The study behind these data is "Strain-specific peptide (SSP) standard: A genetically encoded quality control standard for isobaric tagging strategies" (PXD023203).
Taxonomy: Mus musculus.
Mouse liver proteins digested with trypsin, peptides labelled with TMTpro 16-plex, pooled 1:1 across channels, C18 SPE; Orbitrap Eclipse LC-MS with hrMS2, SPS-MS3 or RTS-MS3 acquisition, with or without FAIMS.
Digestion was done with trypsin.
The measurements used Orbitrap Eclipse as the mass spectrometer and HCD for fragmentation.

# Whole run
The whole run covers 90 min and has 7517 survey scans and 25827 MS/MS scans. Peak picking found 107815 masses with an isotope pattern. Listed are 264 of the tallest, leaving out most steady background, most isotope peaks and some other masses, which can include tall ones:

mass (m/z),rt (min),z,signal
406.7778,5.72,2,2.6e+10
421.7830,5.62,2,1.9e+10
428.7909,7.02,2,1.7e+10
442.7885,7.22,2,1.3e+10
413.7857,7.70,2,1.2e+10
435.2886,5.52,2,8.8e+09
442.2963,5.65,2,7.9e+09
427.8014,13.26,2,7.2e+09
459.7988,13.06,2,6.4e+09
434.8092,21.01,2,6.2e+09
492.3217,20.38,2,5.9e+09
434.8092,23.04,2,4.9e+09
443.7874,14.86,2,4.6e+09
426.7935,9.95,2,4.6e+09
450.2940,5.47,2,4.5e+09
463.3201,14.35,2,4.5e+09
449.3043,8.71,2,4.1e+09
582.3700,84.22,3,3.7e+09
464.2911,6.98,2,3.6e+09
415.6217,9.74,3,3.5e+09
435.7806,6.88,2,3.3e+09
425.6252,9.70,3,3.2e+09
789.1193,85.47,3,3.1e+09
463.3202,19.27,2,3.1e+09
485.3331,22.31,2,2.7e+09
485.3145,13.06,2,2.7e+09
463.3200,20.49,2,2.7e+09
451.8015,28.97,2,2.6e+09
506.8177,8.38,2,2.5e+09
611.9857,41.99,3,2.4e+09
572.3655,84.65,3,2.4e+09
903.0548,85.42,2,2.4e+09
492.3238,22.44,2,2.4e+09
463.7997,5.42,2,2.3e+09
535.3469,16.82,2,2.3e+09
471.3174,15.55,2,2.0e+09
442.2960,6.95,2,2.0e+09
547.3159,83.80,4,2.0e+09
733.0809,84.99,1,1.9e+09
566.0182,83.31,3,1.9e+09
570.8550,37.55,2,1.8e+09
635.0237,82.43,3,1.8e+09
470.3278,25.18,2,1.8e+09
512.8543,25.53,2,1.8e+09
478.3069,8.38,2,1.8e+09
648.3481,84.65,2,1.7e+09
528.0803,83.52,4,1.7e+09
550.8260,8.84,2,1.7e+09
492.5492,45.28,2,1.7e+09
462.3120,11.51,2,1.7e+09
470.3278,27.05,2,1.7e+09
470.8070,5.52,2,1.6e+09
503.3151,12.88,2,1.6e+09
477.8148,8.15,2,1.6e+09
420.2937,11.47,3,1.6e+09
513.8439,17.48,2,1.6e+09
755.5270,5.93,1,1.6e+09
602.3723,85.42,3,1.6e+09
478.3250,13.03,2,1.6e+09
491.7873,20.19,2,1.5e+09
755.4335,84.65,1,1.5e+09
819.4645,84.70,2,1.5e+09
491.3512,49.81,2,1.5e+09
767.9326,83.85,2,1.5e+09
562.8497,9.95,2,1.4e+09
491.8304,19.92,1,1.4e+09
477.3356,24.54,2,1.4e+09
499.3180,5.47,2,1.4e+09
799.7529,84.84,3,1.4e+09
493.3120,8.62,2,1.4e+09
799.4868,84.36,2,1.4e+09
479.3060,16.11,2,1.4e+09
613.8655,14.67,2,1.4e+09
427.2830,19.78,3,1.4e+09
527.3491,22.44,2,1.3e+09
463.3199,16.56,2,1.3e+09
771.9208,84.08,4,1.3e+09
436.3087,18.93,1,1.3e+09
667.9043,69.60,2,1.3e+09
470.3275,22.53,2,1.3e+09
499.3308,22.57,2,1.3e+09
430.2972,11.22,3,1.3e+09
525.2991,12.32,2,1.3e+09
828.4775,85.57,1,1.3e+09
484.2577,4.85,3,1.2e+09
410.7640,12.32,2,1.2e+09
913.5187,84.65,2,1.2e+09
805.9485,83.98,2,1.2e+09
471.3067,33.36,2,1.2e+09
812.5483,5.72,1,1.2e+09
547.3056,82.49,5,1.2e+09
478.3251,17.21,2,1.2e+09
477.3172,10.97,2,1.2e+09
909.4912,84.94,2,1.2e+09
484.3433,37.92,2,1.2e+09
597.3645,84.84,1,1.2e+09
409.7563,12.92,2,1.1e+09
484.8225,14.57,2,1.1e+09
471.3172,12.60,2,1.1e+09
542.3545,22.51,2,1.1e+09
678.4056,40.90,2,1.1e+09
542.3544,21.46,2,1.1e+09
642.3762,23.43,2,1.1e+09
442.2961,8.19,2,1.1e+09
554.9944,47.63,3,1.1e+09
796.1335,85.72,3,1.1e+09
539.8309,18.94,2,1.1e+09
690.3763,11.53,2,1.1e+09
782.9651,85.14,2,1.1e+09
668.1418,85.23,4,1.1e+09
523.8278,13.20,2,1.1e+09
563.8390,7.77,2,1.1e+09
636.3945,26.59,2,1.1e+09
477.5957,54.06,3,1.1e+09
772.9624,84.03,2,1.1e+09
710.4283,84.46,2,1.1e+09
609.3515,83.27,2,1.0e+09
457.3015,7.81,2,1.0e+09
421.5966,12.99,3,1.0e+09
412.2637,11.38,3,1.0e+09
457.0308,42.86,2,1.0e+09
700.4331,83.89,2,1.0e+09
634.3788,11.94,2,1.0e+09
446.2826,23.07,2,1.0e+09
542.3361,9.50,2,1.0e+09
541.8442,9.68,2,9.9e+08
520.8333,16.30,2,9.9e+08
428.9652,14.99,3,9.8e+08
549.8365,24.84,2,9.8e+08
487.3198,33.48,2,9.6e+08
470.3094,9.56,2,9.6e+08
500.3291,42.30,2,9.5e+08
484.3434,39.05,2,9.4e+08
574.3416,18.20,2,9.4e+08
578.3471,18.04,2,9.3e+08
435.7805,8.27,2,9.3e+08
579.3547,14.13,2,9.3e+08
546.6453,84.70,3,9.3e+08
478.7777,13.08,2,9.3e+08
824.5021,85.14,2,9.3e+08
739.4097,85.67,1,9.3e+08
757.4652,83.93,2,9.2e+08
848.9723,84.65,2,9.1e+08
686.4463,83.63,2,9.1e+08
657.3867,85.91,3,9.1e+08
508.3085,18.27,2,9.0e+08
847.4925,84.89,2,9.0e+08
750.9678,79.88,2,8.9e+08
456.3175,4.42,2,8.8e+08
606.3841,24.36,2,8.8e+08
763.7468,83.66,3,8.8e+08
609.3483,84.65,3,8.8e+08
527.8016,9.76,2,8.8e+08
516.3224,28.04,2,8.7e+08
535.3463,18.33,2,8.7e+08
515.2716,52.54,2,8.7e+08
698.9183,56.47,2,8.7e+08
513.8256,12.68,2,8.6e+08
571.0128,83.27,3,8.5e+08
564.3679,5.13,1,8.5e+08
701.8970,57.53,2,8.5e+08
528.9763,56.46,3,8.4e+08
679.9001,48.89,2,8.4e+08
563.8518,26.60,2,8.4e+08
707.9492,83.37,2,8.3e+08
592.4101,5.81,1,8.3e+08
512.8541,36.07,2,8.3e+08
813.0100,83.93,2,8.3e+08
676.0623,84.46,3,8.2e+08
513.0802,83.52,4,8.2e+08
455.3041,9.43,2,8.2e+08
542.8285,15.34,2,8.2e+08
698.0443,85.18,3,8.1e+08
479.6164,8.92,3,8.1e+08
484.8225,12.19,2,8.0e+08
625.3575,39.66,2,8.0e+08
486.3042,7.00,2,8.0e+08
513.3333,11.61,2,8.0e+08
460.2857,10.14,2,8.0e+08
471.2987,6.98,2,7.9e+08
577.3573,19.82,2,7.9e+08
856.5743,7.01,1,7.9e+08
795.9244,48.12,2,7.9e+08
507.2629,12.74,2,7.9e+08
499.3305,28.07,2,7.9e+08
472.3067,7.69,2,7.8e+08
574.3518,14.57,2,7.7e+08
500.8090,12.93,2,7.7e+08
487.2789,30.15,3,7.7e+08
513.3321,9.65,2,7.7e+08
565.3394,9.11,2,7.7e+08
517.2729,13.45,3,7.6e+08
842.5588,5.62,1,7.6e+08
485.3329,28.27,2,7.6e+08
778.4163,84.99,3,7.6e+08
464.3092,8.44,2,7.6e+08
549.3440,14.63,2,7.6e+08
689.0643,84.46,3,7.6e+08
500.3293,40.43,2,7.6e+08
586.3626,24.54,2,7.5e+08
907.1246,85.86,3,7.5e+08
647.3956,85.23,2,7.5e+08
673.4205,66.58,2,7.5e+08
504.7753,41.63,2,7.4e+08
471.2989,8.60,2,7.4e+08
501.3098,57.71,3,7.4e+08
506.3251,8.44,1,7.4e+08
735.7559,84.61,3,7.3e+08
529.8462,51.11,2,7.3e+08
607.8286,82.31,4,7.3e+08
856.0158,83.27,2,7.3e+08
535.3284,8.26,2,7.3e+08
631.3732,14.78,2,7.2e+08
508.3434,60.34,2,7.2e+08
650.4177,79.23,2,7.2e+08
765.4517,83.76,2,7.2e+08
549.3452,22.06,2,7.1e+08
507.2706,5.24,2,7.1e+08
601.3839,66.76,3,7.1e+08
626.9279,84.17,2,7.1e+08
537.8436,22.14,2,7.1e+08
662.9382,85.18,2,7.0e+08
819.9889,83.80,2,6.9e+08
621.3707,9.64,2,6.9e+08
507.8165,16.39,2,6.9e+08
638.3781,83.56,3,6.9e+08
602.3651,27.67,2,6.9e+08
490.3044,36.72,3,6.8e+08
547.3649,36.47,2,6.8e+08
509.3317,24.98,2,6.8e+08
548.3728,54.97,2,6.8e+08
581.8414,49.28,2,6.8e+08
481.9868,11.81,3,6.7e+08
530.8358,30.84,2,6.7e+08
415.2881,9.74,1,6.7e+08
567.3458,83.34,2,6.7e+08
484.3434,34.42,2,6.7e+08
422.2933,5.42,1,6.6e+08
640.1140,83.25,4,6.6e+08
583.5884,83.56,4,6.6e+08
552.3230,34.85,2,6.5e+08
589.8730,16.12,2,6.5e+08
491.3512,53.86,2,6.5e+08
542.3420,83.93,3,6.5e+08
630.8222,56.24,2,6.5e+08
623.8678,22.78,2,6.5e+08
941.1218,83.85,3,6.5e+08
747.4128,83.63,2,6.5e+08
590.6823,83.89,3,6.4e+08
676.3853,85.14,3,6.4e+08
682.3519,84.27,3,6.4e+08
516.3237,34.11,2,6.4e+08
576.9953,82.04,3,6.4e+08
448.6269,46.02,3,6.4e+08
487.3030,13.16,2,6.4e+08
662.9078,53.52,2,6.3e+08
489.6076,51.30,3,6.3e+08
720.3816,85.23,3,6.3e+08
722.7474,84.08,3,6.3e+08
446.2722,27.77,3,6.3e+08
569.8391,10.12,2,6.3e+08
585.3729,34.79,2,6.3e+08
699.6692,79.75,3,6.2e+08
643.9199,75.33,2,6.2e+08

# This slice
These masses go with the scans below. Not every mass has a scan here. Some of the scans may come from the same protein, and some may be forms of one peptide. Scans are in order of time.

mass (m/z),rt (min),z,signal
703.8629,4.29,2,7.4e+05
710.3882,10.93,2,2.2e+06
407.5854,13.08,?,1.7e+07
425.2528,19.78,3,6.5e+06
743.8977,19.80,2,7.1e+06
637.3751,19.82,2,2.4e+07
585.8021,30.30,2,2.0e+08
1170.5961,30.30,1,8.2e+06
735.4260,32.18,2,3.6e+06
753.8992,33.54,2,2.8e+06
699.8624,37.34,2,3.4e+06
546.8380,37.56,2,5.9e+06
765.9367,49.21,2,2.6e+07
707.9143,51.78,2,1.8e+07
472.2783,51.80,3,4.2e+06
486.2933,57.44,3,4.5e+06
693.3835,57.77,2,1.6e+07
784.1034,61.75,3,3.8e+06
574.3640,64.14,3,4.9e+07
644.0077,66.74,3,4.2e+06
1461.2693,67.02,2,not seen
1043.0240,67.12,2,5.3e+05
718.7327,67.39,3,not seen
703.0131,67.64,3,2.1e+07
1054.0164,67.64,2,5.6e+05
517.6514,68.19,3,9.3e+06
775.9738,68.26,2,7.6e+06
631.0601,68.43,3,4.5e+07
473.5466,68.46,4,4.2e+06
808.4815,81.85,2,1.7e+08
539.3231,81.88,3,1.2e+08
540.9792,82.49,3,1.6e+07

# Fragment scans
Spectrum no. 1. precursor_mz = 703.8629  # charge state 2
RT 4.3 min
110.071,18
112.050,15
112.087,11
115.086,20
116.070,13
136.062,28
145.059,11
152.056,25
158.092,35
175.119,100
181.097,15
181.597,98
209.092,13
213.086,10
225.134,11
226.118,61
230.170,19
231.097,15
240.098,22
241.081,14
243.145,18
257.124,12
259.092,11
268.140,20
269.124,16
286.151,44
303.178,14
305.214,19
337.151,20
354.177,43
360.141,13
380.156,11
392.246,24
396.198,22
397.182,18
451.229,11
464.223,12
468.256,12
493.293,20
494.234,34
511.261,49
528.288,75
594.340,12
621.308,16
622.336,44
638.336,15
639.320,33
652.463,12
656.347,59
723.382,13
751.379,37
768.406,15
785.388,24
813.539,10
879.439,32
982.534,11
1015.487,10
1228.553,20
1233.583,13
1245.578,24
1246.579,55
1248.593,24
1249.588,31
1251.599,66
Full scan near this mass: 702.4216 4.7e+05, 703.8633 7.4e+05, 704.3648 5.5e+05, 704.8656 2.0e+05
Interpreted peaks: 112.087 = immonium R-NH3; 158.092 = y1-NH3; 175.119 = y1; 286.151 = y2-NH3; 303.178 = y2; 305.214 = intact tag; 354.177 = internal QPQ; 360.141 = internal TEE; 392.246 = b1; 493.293 = b2; 511.261 = y4-NH3; 528.288 = y4; 594.340 = a3; 622.336 = b3; 639.320 = y5-NH3; 656.347 = y5; 723.382 = a4; 751.379 = b4; 785.388 = y6; 879.439 = b5; 1015.487 = y8
Match: (+304.21)-STEEQPQQR
Chance of being right: 99%
Next best: -
Source protein: m-AAA protease-interacting protein 1, mitochondrial (Maip1, Q8BHE8)

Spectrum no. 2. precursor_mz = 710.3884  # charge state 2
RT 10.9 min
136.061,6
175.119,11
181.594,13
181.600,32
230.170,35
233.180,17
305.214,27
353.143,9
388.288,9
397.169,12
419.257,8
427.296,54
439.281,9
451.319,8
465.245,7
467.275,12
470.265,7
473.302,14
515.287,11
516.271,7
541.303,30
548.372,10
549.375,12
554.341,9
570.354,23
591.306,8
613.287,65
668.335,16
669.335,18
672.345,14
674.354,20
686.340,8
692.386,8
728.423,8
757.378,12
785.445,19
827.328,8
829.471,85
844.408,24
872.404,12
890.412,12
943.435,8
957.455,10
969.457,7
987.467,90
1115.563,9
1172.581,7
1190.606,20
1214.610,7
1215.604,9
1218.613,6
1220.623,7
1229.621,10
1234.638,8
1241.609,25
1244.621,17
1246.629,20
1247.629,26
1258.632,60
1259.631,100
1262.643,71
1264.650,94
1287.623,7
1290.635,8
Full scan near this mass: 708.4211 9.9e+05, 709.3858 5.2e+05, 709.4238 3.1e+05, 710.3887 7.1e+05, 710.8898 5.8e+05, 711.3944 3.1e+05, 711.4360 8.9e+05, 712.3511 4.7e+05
Interpreted peaks: none
Match: unidentified

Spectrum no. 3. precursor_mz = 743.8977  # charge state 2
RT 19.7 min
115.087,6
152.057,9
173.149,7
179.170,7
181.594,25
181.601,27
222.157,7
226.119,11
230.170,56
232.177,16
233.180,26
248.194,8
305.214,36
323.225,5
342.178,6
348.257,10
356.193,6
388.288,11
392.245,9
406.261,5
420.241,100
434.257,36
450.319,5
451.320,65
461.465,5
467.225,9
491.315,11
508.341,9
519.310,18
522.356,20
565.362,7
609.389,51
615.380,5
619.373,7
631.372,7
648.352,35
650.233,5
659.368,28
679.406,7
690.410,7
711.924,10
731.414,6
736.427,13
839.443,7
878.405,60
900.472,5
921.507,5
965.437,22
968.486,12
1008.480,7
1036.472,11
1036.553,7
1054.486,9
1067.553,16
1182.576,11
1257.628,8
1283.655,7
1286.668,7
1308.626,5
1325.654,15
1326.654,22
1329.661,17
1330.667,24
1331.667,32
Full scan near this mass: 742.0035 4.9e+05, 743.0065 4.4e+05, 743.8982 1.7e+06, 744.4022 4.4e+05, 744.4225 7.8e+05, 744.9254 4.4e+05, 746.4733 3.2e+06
Interpreted peaks: 305.214 = intact tag; 392.245 = a1; 420.241 = b1; 451.320 = y1; 491.315 = a2; 519.310 = b2; 522.356 = y2; 609.389 = y3; 648.352 = b3; 839.443 = y5; 878.405 = b5; 965.437 = b6; 968.486 = y6; 1008.480 = a7; 1036.472 = b7; 1067.553 = y7
Match: (+304.21)-DVES(+27.99)DSAK(+304.21)
Chance of being right: 90%
Next best: -
Source protein: Protein disulfide-isomerase (P4hb, P09103)

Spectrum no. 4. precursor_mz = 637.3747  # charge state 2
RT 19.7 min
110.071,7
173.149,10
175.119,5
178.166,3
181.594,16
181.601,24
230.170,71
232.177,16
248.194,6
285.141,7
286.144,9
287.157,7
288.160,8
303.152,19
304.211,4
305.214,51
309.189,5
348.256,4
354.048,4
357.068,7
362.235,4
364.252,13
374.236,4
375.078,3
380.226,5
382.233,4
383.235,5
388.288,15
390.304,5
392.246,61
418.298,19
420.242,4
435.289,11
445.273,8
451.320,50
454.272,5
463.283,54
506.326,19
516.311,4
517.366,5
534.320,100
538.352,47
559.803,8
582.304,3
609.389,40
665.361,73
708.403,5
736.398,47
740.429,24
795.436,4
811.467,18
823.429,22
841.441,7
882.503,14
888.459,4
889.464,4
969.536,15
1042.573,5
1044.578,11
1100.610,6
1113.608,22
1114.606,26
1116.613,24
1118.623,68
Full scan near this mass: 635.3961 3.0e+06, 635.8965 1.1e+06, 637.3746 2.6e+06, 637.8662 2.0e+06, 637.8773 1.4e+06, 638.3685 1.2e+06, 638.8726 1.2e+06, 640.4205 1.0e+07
Interpreted peaks: 305.214 = intact tag; 364.252 = a1; 392.246 = b1; 435.289 = a2; 445.273 = b2-H2O; 451.320 = y1; 463.283 = b2; 506.326 = a3; 516.311 = b3-H2O; 534.320 = b3; 538.352 = y2; 609.389 = y3; 665.361 = b4; 708.403 = a5; 736.398 = b5; 740.429 = y4; 795.436 = a6; 811.467 = y5; 823.429 = b6; 882.503 = y6
Match: (+304.21)-SAAMASK(+304.21)
Chance of being right: 99%
Next best: -
Source protein: UDP-glucuronosyltransferase 3A2 (Ugt3a2, Q8JZZ0)

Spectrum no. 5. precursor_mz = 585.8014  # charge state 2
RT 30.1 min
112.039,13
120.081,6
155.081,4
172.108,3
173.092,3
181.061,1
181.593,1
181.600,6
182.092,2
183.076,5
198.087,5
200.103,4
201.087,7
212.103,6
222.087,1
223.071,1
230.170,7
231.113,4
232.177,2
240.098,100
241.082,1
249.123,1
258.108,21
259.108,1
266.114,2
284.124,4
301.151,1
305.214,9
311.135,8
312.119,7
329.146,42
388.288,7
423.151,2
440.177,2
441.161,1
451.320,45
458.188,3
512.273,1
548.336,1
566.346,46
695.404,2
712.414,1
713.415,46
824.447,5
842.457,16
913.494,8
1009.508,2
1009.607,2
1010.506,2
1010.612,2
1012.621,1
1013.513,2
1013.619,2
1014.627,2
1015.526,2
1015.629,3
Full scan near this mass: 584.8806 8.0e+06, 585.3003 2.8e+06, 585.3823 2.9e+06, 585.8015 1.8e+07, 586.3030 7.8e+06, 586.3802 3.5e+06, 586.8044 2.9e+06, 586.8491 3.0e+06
Interpreted peaks: 120.081 = immonium F; 172.108 = internal QA-CO; 173.092 = internal AE-CO; 183.076 = internal AE-H2O; 200.103 = internal QA; 201.087 = internal AE; 240.098 = b2-H2O; 241.082 = b2-NH3; 258.108 = b2; 301.151 = a3; 305.214 = intact tag; 311.135 = b3-H2O; 312.119 = b3-NH3; 329.146 = b3; 440.177 = b4-H2O; 441.161 = b4-NH3; 451.320 = y1; 458.188 = b4; 512.273 = y6-H2O^2; 548.336 = y2-H2O; 566.346 = y2; 695.404 = y3-H2O; 713.415 = y3; 824.447 = y4-H2O; 842.457 = y4; 913.494 = y5
Match: (+42.01)-SQAEFDK(+304.21)
Chance of being right: 99%
Next best: -
Source protein: Acyl-CoA-binding protein (Dbi, P31786)

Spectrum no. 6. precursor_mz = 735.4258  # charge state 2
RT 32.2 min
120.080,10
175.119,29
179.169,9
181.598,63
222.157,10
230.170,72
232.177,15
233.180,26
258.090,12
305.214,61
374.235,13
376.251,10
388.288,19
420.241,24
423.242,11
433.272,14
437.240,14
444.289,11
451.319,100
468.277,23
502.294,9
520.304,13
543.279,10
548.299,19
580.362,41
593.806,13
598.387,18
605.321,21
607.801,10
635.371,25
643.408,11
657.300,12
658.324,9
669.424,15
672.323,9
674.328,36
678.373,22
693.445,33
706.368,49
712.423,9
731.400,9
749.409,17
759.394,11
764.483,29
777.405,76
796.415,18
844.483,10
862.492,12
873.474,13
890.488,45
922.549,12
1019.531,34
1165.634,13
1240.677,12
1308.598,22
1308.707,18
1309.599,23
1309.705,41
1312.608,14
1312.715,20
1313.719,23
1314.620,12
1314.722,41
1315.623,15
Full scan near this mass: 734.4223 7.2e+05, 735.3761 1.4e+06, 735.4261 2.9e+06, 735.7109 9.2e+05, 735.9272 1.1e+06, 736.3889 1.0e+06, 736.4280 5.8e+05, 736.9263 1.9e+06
Interpreted peaks: 305.214 = intact tag; 374.235 = y4-NH3^2; 420.241 = b1; 433.272 = y5^2; 451.319 = y1; 520.304 = a2; 548.299 = b2; 580.362 = y2; 605.321 = b3; 678.373 = a4; 693.445 = y3; 706.368 = b4; 749.409 = a5; 759.394 = b5-H2O; 764.483 = y4; 777.405 = b5; 862.492 = a6; 890.488 = b6; 922.549 = y6; 1019.531 = b7
Match: (+304.21)-S(+27.99)QGTALEK(+304.21)
Chance of being right: 90%
Next best: -
Source protein: Malate dehydrogenase, cytoplasmic (Mdh1, P14152)

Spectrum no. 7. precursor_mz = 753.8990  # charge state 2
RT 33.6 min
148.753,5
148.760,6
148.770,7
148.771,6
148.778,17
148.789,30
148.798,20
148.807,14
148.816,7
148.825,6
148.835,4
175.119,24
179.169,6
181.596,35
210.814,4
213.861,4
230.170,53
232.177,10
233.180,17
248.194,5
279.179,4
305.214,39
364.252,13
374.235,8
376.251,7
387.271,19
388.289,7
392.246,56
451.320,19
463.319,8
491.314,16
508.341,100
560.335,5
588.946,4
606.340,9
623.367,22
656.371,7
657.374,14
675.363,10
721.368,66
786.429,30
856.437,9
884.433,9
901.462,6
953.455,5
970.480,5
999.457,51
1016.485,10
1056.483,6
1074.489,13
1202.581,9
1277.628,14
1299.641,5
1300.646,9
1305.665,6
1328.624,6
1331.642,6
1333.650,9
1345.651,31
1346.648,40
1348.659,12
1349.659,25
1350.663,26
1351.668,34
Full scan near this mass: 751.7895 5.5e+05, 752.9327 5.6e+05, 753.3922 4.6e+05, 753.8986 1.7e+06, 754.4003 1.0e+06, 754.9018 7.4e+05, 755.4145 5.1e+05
Interpreted peaks: 305.214 = intact tag; 364.252 = a1; 392.246 = b1; 451.320 = y1; 463.319 = a2; 491.314 = b2; 508.341 = y2; 606.340 = b3; 623.367 = y3; 721.368 = b4; 786.429 = y4; 856.437 = a5; 884.433 = b5; 901.462 = y5; 999.457 = b6; 1016.485 = y6; 1056.483 = b7
Match: (+304.21)-SVS(+27.99)DYDGK(+304.21)
Chance of being right: 90%
Next best: -
Source protein: Protein disulfide-isomerase (P4hb, P09103)

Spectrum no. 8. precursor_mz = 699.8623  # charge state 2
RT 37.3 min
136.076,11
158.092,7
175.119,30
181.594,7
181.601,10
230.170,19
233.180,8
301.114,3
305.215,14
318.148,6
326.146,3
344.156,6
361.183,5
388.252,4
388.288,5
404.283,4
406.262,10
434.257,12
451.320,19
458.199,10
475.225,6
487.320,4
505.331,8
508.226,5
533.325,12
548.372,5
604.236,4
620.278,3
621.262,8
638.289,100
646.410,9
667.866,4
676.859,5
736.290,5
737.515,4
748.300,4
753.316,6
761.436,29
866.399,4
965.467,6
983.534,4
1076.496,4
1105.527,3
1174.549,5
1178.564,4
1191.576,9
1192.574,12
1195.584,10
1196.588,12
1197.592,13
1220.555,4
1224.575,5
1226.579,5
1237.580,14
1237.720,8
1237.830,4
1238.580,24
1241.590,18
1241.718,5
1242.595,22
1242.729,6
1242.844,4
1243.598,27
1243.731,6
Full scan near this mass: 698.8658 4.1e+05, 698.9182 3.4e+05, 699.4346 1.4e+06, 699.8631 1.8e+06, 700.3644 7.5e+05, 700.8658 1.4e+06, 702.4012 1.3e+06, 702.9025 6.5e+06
Interpreted peaks: 136.076 = immonium Y; 158.092 = y1-NH3; 175.119 = y1; 301.114 = internal NGE; 305.215 = intact tag; 344.156 = y3-NH3; 361.183 = y3; 406.262 = a1; 434.257 = b1; 458.199 = y4-NH3; 475.225 = y4; 505.331 = a2; 533.325 = b2; 620.278 = y5-H2O; 621.262 = y5-NH3; 638.289 = y5; 646.410 = b3; 736.290 = y6-NH3; 753.316 = y6; 761.436 = b4; 866.399 = y7; 965.467 = y8
Match: (+304.21)-T(+27.99)VIDYNGER
Chance of being right: 90%
Next best: -
Source protein: Protein disulfide-isomerase (P4hb, P09103)

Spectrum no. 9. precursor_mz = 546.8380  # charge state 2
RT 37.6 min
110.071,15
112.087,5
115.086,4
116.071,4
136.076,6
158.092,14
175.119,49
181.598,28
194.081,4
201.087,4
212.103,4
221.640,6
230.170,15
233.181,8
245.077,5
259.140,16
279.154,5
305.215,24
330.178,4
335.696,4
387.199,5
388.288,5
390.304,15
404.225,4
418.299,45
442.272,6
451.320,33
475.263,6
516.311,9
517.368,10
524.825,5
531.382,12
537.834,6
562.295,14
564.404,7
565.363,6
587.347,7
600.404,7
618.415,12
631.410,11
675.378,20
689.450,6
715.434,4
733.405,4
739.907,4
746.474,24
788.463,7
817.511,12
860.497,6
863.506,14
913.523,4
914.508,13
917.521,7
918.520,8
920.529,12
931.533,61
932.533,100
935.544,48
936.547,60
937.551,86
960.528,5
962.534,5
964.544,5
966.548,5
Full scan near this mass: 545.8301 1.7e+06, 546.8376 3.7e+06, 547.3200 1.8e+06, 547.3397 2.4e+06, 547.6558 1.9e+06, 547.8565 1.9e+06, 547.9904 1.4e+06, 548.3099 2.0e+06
Interpreted peaks: 112.087 = immonium R-NH3; 158.092 = y1-NH3; 175.119 = y1; 259.140 = y2-NH3; 305.215 = intact tag; 330.178 = y3-NH3; 387.199 = y4-NH3; 390.304 = a1; 404.225 = y4; 418.299 = b1; 475.263 = y5; 531.382 = b2; 537.834 = parent-H2O^2; 562.295 = y6; 600.404 = b3-H2O; 618.415 = b3; 675.378 = y7; 689.450 = b4; 746.474 = b5; 817.511 = b6
Match: (+304.21)-LLSAGATR
Chance of being right: 99%
Next best: -
Source protein: Ribose-phosphate pyrophosphokinase 1 (Prps1, Q9D7G0)

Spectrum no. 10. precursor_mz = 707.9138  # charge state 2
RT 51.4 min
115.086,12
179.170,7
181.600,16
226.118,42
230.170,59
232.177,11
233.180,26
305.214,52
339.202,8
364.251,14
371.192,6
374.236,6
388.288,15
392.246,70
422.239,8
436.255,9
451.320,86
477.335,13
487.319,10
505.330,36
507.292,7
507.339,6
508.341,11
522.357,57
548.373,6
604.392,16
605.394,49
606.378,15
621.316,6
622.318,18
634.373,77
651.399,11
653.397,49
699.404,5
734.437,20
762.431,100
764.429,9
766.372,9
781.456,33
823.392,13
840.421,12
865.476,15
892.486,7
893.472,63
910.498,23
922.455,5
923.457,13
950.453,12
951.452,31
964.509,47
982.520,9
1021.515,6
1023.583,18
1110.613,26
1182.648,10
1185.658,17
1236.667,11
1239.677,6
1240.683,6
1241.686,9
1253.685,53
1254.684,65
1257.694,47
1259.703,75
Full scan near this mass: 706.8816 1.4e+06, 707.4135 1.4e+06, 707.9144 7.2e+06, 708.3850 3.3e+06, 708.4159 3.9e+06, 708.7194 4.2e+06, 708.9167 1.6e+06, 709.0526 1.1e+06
Interpreted peaks: 305.214 = intact tag; 364.251 = a1; 371.192 = internal LEQ; 392.246 = b1; 451.320 = y1; 477.335 = a2; 487.319 = b2-H2O; 505.330 = b2; 522.357 = y2; 606.378 = a3; 634.373 = b3; 653.397 = y3; 699.404 = parent-NH3^2; 734.437 = a4; 762.431 = b4; 764.429 = y4-NH3; 781.456 = y4; 865.476 = a5; 892.486 = y5-H2O; 893.472 = b5; 910.498 = y5; 964.509 = b6; 1023.583 = y6
Match: (+304.21)-SLEQMAK(+304.21)
Chance of being right: 99%
Next best: -
Source protein: Trifunctional enzyme subunit beta, mitochondrial (Hadhb, Q99JY0)

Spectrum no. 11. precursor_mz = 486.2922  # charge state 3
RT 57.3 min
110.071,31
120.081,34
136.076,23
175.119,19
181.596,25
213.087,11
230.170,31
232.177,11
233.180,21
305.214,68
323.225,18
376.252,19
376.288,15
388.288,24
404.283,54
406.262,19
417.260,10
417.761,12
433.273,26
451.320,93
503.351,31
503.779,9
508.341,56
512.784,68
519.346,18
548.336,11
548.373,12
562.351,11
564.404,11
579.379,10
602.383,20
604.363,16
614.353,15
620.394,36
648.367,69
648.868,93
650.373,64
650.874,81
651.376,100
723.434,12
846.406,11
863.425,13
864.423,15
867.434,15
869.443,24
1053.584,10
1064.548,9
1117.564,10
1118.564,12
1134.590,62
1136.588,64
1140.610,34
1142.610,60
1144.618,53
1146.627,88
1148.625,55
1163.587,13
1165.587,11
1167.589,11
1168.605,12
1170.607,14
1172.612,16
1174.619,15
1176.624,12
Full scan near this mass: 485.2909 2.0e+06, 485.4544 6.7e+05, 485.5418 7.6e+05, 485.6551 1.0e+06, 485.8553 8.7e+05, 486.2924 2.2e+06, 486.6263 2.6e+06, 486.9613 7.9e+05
Interpreted peaks: none
Match: unassigned

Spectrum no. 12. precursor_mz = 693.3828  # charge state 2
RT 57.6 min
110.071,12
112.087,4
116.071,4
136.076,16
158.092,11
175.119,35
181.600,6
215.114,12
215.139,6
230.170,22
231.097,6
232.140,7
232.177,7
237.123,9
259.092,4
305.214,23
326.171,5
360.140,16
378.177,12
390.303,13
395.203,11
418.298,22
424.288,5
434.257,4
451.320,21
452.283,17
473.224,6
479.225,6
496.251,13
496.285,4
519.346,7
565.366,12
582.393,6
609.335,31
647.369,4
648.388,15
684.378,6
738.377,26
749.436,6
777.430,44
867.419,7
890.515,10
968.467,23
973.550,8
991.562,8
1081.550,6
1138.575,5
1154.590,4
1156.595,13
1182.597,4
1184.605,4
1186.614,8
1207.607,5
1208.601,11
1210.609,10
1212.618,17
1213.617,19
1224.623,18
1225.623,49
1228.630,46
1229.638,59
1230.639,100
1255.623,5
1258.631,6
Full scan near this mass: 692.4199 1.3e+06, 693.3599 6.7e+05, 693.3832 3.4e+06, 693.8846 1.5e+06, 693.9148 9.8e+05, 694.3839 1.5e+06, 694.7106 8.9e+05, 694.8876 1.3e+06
Interpreted peaks: 112.087 = immonium R-NH3; 136.076 = immonium Y; 158.092 = y1-NH3; 175.119 = y1; 215.114 = y2-NH3; 232.140 = y2; 305.214 = intact tag; 360.140 = internal TEE; 378.177 = y3-NH3; 390.303 = a1; 395.203 = y3; 418.298 = b1; 473.224 = internal TEEI; 479.225 = y4-NH3; 496.251 = y4; 519.346 = b2; 609.335 = y5; 648.388 = b3; 684.378 = parent-H2O^2; 738.377 = y6; 749.436 = a4; 777.430 = b4; 867.419 = y7; 890.515 = b5; 968.467 = y8; 973.550 = b6-H2O; 991.562 = b6
Match: (+304.21)-LTEEITYGR
Chance of being right: 99%
Next best: -
Source protein: UDP-glucuronosyltransferase 3A2 (Ugt3a2, Q8JZZ0)

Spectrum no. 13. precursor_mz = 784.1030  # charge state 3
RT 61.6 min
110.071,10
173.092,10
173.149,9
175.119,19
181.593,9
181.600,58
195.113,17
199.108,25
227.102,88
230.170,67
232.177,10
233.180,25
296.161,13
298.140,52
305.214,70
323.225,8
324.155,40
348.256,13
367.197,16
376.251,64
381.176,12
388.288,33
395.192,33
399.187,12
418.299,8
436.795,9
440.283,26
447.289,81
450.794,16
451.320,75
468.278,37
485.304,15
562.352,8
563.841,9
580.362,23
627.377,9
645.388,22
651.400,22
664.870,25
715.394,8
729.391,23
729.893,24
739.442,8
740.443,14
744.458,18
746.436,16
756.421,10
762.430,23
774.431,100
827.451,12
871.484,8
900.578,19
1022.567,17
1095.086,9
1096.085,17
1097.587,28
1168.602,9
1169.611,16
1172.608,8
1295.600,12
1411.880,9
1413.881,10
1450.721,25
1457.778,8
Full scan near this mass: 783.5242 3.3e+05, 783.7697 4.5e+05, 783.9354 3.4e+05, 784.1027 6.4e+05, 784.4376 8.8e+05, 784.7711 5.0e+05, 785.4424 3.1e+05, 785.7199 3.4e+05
Interpreted peaks: 305.214 = intact tag; 440.283 = a1; 450.794 = b2^2; 451.320 = y1; 468.278 = b1; 562.352 = y2-H2O; 563.841 = b4^2; 580.362 = y2; 651.400 = y3; 664.870 = b6^2; 729.391 = b7^2; 729.893 = b7^2 isotope; 746.436 = internal K(+304.21)PES; 762.430 = y4-H2O; 900.578 = b2; 1022.567 = y6; 1450.721 = y10; 1457.778 = b7
Match: (+304.21)-YK(+304.21)PESDELT(+27.99)AEK(+304.21)
Chance of being right: 90%
Next best: -
Source protein: Protein disulfide-isomerase (P4hb, P09103)

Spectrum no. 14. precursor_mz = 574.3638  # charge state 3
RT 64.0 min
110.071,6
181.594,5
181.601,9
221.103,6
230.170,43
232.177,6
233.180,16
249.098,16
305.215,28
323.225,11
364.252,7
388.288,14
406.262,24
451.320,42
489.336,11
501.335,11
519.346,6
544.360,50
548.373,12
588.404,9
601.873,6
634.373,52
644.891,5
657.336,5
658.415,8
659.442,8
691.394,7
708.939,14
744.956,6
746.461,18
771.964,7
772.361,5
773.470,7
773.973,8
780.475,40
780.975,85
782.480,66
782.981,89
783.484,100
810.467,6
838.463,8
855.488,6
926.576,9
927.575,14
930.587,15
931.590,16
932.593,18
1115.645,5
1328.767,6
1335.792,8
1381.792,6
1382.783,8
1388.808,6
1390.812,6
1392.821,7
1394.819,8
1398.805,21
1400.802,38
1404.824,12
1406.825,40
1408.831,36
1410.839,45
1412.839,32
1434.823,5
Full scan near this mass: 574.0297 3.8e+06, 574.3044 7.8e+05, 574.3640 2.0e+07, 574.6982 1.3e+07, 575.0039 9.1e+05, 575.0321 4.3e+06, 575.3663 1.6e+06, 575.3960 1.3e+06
Interpreted peaks: 305.215 = intact tag; 406.262 = b1; 451.320 = y1; 501.335 = b2-H2O; 519.346 = b2; 544.360 = y4^2; 601.873 = y5^2; 634.373 = b3; 658.415 = y6^2; 691.394 = b4; 810.467 = a5; 838.463 = b5
Match: (+304.21)-TLDGFK(+304.21)K(+304.21)
Chance of being right: 99%
Next best: -
Source protein: Protein disulfide-isomerase (P4hb, P09103)

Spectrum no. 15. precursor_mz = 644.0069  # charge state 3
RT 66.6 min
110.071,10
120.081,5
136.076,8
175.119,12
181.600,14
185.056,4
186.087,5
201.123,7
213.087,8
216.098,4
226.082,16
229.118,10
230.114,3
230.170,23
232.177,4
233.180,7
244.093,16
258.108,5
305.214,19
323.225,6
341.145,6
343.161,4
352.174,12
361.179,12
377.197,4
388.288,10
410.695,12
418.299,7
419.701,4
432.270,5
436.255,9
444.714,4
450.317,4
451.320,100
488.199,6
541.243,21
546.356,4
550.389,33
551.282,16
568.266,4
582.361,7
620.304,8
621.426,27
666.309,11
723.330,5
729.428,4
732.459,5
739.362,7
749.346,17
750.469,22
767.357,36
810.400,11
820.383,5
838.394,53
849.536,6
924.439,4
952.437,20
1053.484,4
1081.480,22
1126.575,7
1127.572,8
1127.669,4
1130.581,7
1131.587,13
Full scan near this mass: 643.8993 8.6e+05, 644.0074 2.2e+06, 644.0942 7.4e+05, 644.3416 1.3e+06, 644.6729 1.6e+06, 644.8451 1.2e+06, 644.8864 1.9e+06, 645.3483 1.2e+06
Interpreted peaks: 186.087 = internal AN; 201.123 = internal EV-CO; 216.098 = internal NE-CO; 226.082 = internal NE-H2O; 229.118 = internal EV; 244.093 = internal NE; 305.214 = intact tag; 343.161 = internal NEV; 436.255 = b1; 451.320 = y1; 550.389 = y2; 551.282 = b2; 621.426 = y3; 666.309 = b3; 732.459 = y4-H2O; 739.362 = a4; 749.346 = b4-H2O; 750.469 = y4; 767.357 = b4; 810.400 = a5; 820.383 = b5-H2O; 838.394 = b5; 849.536 = y5; 924.439 = a6; 952.437 = b6; 1053.484 = a7; 1081.480 = b7
Match: (+304.21)-MDS(+27.99)TANEVEAVK(+304.21)
Chance of being right: 70%
Next best: (+304.21)-MDST(+27.99)ANEVEAVK(+304.21) 20%
The fragments leave the site open.
Source protein: Protein disulfide-isomerase (P4hb, P09103)

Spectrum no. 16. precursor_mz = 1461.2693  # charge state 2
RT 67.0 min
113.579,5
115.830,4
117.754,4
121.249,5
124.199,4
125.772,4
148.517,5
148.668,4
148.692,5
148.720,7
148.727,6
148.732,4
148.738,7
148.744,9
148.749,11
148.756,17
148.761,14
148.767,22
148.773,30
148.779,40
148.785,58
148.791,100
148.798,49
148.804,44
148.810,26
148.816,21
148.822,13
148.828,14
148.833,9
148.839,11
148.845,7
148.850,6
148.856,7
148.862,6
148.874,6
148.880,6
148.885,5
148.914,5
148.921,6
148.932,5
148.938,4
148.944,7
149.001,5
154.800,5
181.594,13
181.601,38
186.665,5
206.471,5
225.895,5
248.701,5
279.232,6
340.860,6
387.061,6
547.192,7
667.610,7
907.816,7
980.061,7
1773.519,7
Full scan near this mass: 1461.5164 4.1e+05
Interpreted peaks: none
Match: unassigned

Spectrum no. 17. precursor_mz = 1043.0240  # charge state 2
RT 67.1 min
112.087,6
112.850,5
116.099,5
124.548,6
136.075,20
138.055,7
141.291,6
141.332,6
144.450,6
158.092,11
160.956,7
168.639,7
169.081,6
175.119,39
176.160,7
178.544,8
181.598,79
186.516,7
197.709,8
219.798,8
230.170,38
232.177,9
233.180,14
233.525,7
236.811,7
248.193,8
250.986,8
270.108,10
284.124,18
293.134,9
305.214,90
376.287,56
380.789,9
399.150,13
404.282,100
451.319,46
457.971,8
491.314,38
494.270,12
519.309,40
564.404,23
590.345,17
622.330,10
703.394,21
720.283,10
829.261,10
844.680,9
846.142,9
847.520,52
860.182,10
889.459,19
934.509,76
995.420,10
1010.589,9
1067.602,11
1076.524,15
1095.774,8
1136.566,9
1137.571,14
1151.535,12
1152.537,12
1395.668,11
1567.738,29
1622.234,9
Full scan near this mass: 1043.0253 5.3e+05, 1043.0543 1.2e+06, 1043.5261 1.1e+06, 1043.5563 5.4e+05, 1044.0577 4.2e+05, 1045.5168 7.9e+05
Interpreted peaks: 112.087 = immonium R-NH3; 136.075 = immonium Y; 158.092 = y1-NH3; 175.119 = y1; 305.214 = intact tag; 376.287 = a1; 404.282 = b1; 491.314 = a2; 494.270 = y4; 519.309 = b2; 590.345 = b3; 622.330 = y5; 934.509 = y8; 1136.566 = y10; 1151.535 = b8; 1152.537 = b8 isotope
Match: (+304.21)-VDATEESDLAQQYGVR
Chance of being right: 99%
Next best: -
Source protein: Protein disulfide-isomerase (P4hb, P09103)

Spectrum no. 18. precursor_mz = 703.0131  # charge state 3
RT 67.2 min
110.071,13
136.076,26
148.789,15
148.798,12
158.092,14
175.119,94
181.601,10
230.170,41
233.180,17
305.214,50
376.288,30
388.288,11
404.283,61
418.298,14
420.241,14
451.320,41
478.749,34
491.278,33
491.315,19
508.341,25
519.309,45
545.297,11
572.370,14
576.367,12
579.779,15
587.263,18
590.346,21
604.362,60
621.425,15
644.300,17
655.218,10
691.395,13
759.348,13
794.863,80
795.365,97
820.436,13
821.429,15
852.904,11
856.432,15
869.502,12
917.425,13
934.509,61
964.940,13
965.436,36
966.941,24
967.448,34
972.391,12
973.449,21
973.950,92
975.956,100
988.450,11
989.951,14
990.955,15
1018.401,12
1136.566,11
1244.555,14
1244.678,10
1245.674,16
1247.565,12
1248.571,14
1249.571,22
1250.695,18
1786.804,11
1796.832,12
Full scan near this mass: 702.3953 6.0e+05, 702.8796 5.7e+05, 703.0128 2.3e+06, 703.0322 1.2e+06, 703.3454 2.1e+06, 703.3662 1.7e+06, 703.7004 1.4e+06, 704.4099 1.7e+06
Relative to scan 17, the neutral mass is about 21.98 Da heavier. Shared peaks include scan 17's b1, b2, b3, y1 and y8.
Interpreted peaks: 136.076 = immonium Y; 158.092 = y1-NH3; 175.119 = y1; 305.214 = intact tag; 376.288 = a1; 404.283 = b1; 491.315 = a2; 519.309 = b2; 579.779 = y10^2; 590.346 = b3; 644.300 = y11^2; 691.395 = b4; 759.348 = y13^2; 794.863 = y14^2; 795.365 = y14^2 isotope; 820.436 = b5; 821.429 = y7; 934.509 = y8
Match: (+304.21)-VDATEESDLAQQYGVR with a sodium ion in place of a proton (+21.982 Da) (unlocalised)
Chance of being right: 90%
Next best: -
Source protein: Protein disulfide-isomerase (P4hb, P09103)

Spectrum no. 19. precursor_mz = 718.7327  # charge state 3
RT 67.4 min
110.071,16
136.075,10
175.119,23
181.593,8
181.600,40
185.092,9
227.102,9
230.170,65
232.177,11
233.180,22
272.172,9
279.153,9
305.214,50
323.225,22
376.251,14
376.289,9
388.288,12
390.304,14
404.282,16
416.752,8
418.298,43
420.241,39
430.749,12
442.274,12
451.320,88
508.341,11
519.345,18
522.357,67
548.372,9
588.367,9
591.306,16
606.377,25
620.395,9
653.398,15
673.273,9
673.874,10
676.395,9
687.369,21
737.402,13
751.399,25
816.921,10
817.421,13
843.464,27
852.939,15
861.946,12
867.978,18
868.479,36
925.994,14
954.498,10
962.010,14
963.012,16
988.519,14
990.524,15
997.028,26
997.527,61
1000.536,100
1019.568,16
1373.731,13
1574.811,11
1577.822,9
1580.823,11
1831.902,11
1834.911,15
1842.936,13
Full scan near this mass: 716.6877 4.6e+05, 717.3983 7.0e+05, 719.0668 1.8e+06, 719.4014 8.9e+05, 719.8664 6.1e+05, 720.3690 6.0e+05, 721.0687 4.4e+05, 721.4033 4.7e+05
Compared with scan 10, the neutral mass is about 739.36 Da heavier. Shared peaks include that scan's y1, y2 and y3. Shifted by that mass: scan 10's b3 to 1373.731 (b10 here).
Interpreted peaks: 305.214 = intact tag; 420.241 = b1; 430.749 = b5^2; 451.320 = y1; 522.357 = y2; 591.306 = b3; 653.398 = y3; 687.369 = b10^2; 751.399 = b11^2; 816.921 = b12^2; 817.421 = b12^2 isotope; 843.464 = b5-NH3; 867.978 = y13^2; 868.479 = y13^2 isotope; 1373.731 = b10
Match: (+304.21)-DNGIRPSSLEQMAK(+304.21)
Chance of being right: 98%
Next best: -
Source protein: Trifunctional enzyme subunit beta, mitochondrial (Hadhb, Q99JY0)

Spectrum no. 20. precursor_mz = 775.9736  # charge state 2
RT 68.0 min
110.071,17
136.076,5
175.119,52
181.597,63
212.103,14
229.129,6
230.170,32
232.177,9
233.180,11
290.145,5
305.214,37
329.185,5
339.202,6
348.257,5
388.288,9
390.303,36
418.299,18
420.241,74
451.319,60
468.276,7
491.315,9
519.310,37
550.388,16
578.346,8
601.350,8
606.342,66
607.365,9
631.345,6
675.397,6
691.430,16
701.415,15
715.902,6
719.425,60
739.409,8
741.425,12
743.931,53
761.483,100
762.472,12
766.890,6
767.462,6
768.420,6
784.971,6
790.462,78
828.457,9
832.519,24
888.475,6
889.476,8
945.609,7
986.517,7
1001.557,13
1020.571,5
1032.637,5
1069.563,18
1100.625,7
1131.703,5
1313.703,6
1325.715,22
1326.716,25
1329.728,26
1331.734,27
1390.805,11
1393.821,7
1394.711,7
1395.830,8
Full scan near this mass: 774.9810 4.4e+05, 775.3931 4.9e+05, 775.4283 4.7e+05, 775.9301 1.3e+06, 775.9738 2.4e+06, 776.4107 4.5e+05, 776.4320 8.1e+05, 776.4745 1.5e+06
Interpreted peaks: 212.103 = internal PN; 305.214 = intact tag; 420.241 = b1; 451.319 = y1; 491.315 = a2; 519.310 = b2; 550.388 = y2; 578.346 = a3; 606.342 = b3; 691.430 = a4; 701.415 = b4-H2O; 719.425 = b4; 761.483 = y4; 762.472 = a5; 767.462 = parent-NH3^2; 790.462 = b5; 832.519 = y5; 945.609 = y6; 1001.557 = b7; 1032.637 = y7; 1100.625 = b8; 1131.703 = y8
Match: (+304.21)-DVSLAPNVK(+304.21)
Chance of being right: 99%
Next best: -
Source protein: UDP-glucuronosyltransferase 3A2 (Ugt3a2, Q8JZZ0) (or a close relative)

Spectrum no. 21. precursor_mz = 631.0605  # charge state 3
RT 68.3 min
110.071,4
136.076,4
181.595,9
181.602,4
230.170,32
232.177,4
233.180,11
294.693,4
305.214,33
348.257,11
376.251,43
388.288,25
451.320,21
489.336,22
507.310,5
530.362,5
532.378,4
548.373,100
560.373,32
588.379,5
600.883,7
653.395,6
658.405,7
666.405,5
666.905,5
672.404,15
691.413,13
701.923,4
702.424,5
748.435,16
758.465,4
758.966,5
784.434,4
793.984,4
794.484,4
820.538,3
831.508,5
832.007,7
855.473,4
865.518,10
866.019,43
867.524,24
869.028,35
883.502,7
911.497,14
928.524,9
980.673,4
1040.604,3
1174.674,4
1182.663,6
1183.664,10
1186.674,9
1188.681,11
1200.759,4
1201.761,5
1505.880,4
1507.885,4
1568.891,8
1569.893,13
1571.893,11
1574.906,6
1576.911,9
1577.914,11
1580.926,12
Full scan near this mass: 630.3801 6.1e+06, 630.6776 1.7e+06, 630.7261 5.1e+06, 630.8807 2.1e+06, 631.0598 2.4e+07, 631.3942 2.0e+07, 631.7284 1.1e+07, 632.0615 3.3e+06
Interpreted peaks: 136.076 = immonium Y; 305.214 = intact tag; 348.257 = a1; 376.251 = b1; 451.320 = y1; 489.336 = b2; 530.362 = y2-H2O; 532.378 = a3; 548.373 = y2; 560.373 = b3; 600.883 = y5^2; 653.395 = internal GYK(+304.21); 666.405 = y6^2; 666.905 = y6^2 isotope; 672.404 = b7^2; 691.413 = b4; 701.923 = y7^2; 702.424 = y7^2 isotope; 748.435 = b5; 758.465 = y8^2; 758.966 = y8^2 isotope; 784.434 = internal MGYK(+304.21); 883.502 = a6; 911.497 = b6; 980.673 = y3; 1200.759 = y5; 1201.761 = y5 isotope
Match: (+304.21)-ALAMGYK(+304.21)PK(+304.21)
Chance of being right: 99%
Next best: -
Source protein: Trifunctional enzyme subunit beta, mitochondrial (Hadhb, Q99JY0)

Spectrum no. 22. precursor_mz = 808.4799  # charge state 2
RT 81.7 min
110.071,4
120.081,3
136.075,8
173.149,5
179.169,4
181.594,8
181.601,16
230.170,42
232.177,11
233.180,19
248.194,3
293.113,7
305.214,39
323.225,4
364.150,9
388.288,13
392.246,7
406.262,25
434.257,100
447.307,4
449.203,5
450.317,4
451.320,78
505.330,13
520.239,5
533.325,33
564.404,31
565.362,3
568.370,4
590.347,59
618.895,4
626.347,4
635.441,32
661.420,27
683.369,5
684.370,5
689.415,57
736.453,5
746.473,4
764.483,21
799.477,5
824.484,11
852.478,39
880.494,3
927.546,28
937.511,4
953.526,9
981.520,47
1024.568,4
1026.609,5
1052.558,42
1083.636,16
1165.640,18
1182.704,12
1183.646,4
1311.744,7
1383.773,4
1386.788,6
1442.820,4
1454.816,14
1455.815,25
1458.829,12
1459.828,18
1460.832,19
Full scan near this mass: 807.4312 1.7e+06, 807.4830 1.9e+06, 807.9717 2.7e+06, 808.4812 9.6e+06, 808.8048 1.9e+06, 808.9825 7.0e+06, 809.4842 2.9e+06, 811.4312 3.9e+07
Interpreted peaks: 136.075 = immonium Y; 293.113 = internal YE; 305.214 = intact tag; 364.150 = internal YEA; 406.262 = a1; 434.257 = b1; 449.203 = internal GVYE; 451.320 = y1; 505.330 = a2; 533.325 = b2; 564.404 = y2; 590.347 = b3; 635.441 = y3; 661.420 = a4; 689.415 = b4; 746.473 = y4-H2O; 764.483 = y4; 799.477 = parent-H2O^2; 824.484 = a5; 852.478 = b5; 927.546 = y5; 953.526 = a6; 981.520 = b6; 1024.568 = a7; 1026.609 = y6; 1052.558 = b7; 1083.636 = y7; 1165.640 = b8; 1182.704 = y8
Match: (+304.21)-EVGVYEALK(+304.21)
Chance of being right: 99%
Next best: -
Source protein: Malate dehydrogenase, cytoplasmic (Mdh1, P14152)

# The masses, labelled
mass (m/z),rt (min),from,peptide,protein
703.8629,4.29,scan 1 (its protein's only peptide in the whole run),(+304.21)-STEEQPQQR,Maip1 (rests on one peptide)
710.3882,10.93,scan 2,not assigned,-
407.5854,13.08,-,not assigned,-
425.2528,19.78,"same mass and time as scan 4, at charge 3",(+304.21)-SAAMASK(+304.21),Ugt3a2
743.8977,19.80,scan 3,(+304.21)-DVES(+27.99)DSAK(+304.21),P4hb
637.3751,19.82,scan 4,(+304.21)-SAAMASK(+304.21),Ugt3a2
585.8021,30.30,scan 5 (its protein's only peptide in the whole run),(+42.01)-SQAEFDK(+304.21),Dbi (rests on one peptide)
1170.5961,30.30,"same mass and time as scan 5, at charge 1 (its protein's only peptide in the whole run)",(+42.01)-SQAEFDK(+304.21),Dbi (rests on one peptide)
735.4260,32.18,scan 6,(+304.21)-S(+27.99)QGTALEK(+304.21),Mdh1
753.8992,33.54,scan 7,(+304.21)-SVS(+27.99)DYDGK(+304.21),P4hb
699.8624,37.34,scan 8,(+304.21)-T(+27.99)VIDYNGER,P4hb
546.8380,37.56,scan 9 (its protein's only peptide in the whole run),(+304.21)-LLSAGATR,Prps1 (rests on one peptide)
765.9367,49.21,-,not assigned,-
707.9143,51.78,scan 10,(+304.21)-SLEQMAK(+304.21),Hadhb
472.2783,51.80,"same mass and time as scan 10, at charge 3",(+304.21)-SLEQMAK(+304.21),Hadhb
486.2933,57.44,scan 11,not assigned,-
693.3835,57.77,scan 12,(+304.21)-LTEEITYGR,Ugt3a2
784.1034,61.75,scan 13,(+304.21)-YK(+304.21)PESDELT(+27.99)AEK(+304.21),P4hb
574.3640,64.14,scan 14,(+304.21)-TLDGFK(+304.21)K(+304.21),P4hb
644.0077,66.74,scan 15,(+304.21)-MDS(+27.99)TANEVEAVK(+304.21) (site uncertain),P4hb
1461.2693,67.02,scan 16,not assigned,-
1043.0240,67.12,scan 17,(+304.21)-VDATEESDLAQQYGVR,P4hb
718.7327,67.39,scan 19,(+304.21)-DNGIRPSSLEQMAK(+304.21),Hadhb
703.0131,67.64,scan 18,(+304.21)-VDATEESDLAQQYGVR + a sodium ion in place of a proton (+21.982 Da) (site open),P4hb
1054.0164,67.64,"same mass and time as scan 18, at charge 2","(+304.21)-VDATEESDLAQQYGVR and a sodium ion in place of a proton (+21.982 Da), position not fixed by the fragments",P4hb
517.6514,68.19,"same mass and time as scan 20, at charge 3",(+304.21)-DVSLAPNVK(+304.21),Ugt3a2 (or a close relative)
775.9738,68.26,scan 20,(+304.21)-DVSLAPNVK(+304.21),Ugt3a2 (or a close relative)
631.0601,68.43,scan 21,(+304.21)-ALAMGYK(+304.21)PK(+304.21),Hadhb
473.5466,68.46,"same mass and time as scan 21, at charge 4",(+304.21)-ALAMGYK(+304.21)PK(+304.21),Hadhb
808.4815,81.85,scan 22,(+304.21)-EVGVYEALK(+304.21),Mdh1
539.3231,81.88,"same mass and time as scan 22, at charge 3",(+304.21)-EVGVYEALK(+304.21),Mdh1
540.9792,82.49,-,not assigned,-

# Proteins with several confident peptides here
- Scans 3, 7, 8, 13, 14, 15, 17 and 18: 7 peptides of Protein disulfide-isomerase (P4hb, P09103). These scans cover residues 84-99, 165-172, 266-273, 329-340, 427-438 and 455-470 of its 509 residues.
- Scans 4, 12 and 20: 3 peptides of UDP-glucuronosyltransferase 3A2 (Ugt3a2, Q8JZZ0). These scans cover residues 95-103, 339-347 and 435-441 of its 523 residues. 1 of the peptides could also come from a close relative.
- Scans 6 and 22: 2 peptides of Malate dehydrogenase, cytoplasmic (Mdh1, P14152). These scans cover residues 111-118 and 206-214 of its 334 residues.
- Scans 10, 19 and 21: 3 peptides of Trifunctional enzyme subunit beta, mitochondrial (Hadhb, Q99JY0). These scans cover residues 279-292 and 327-335 of its 475 residues.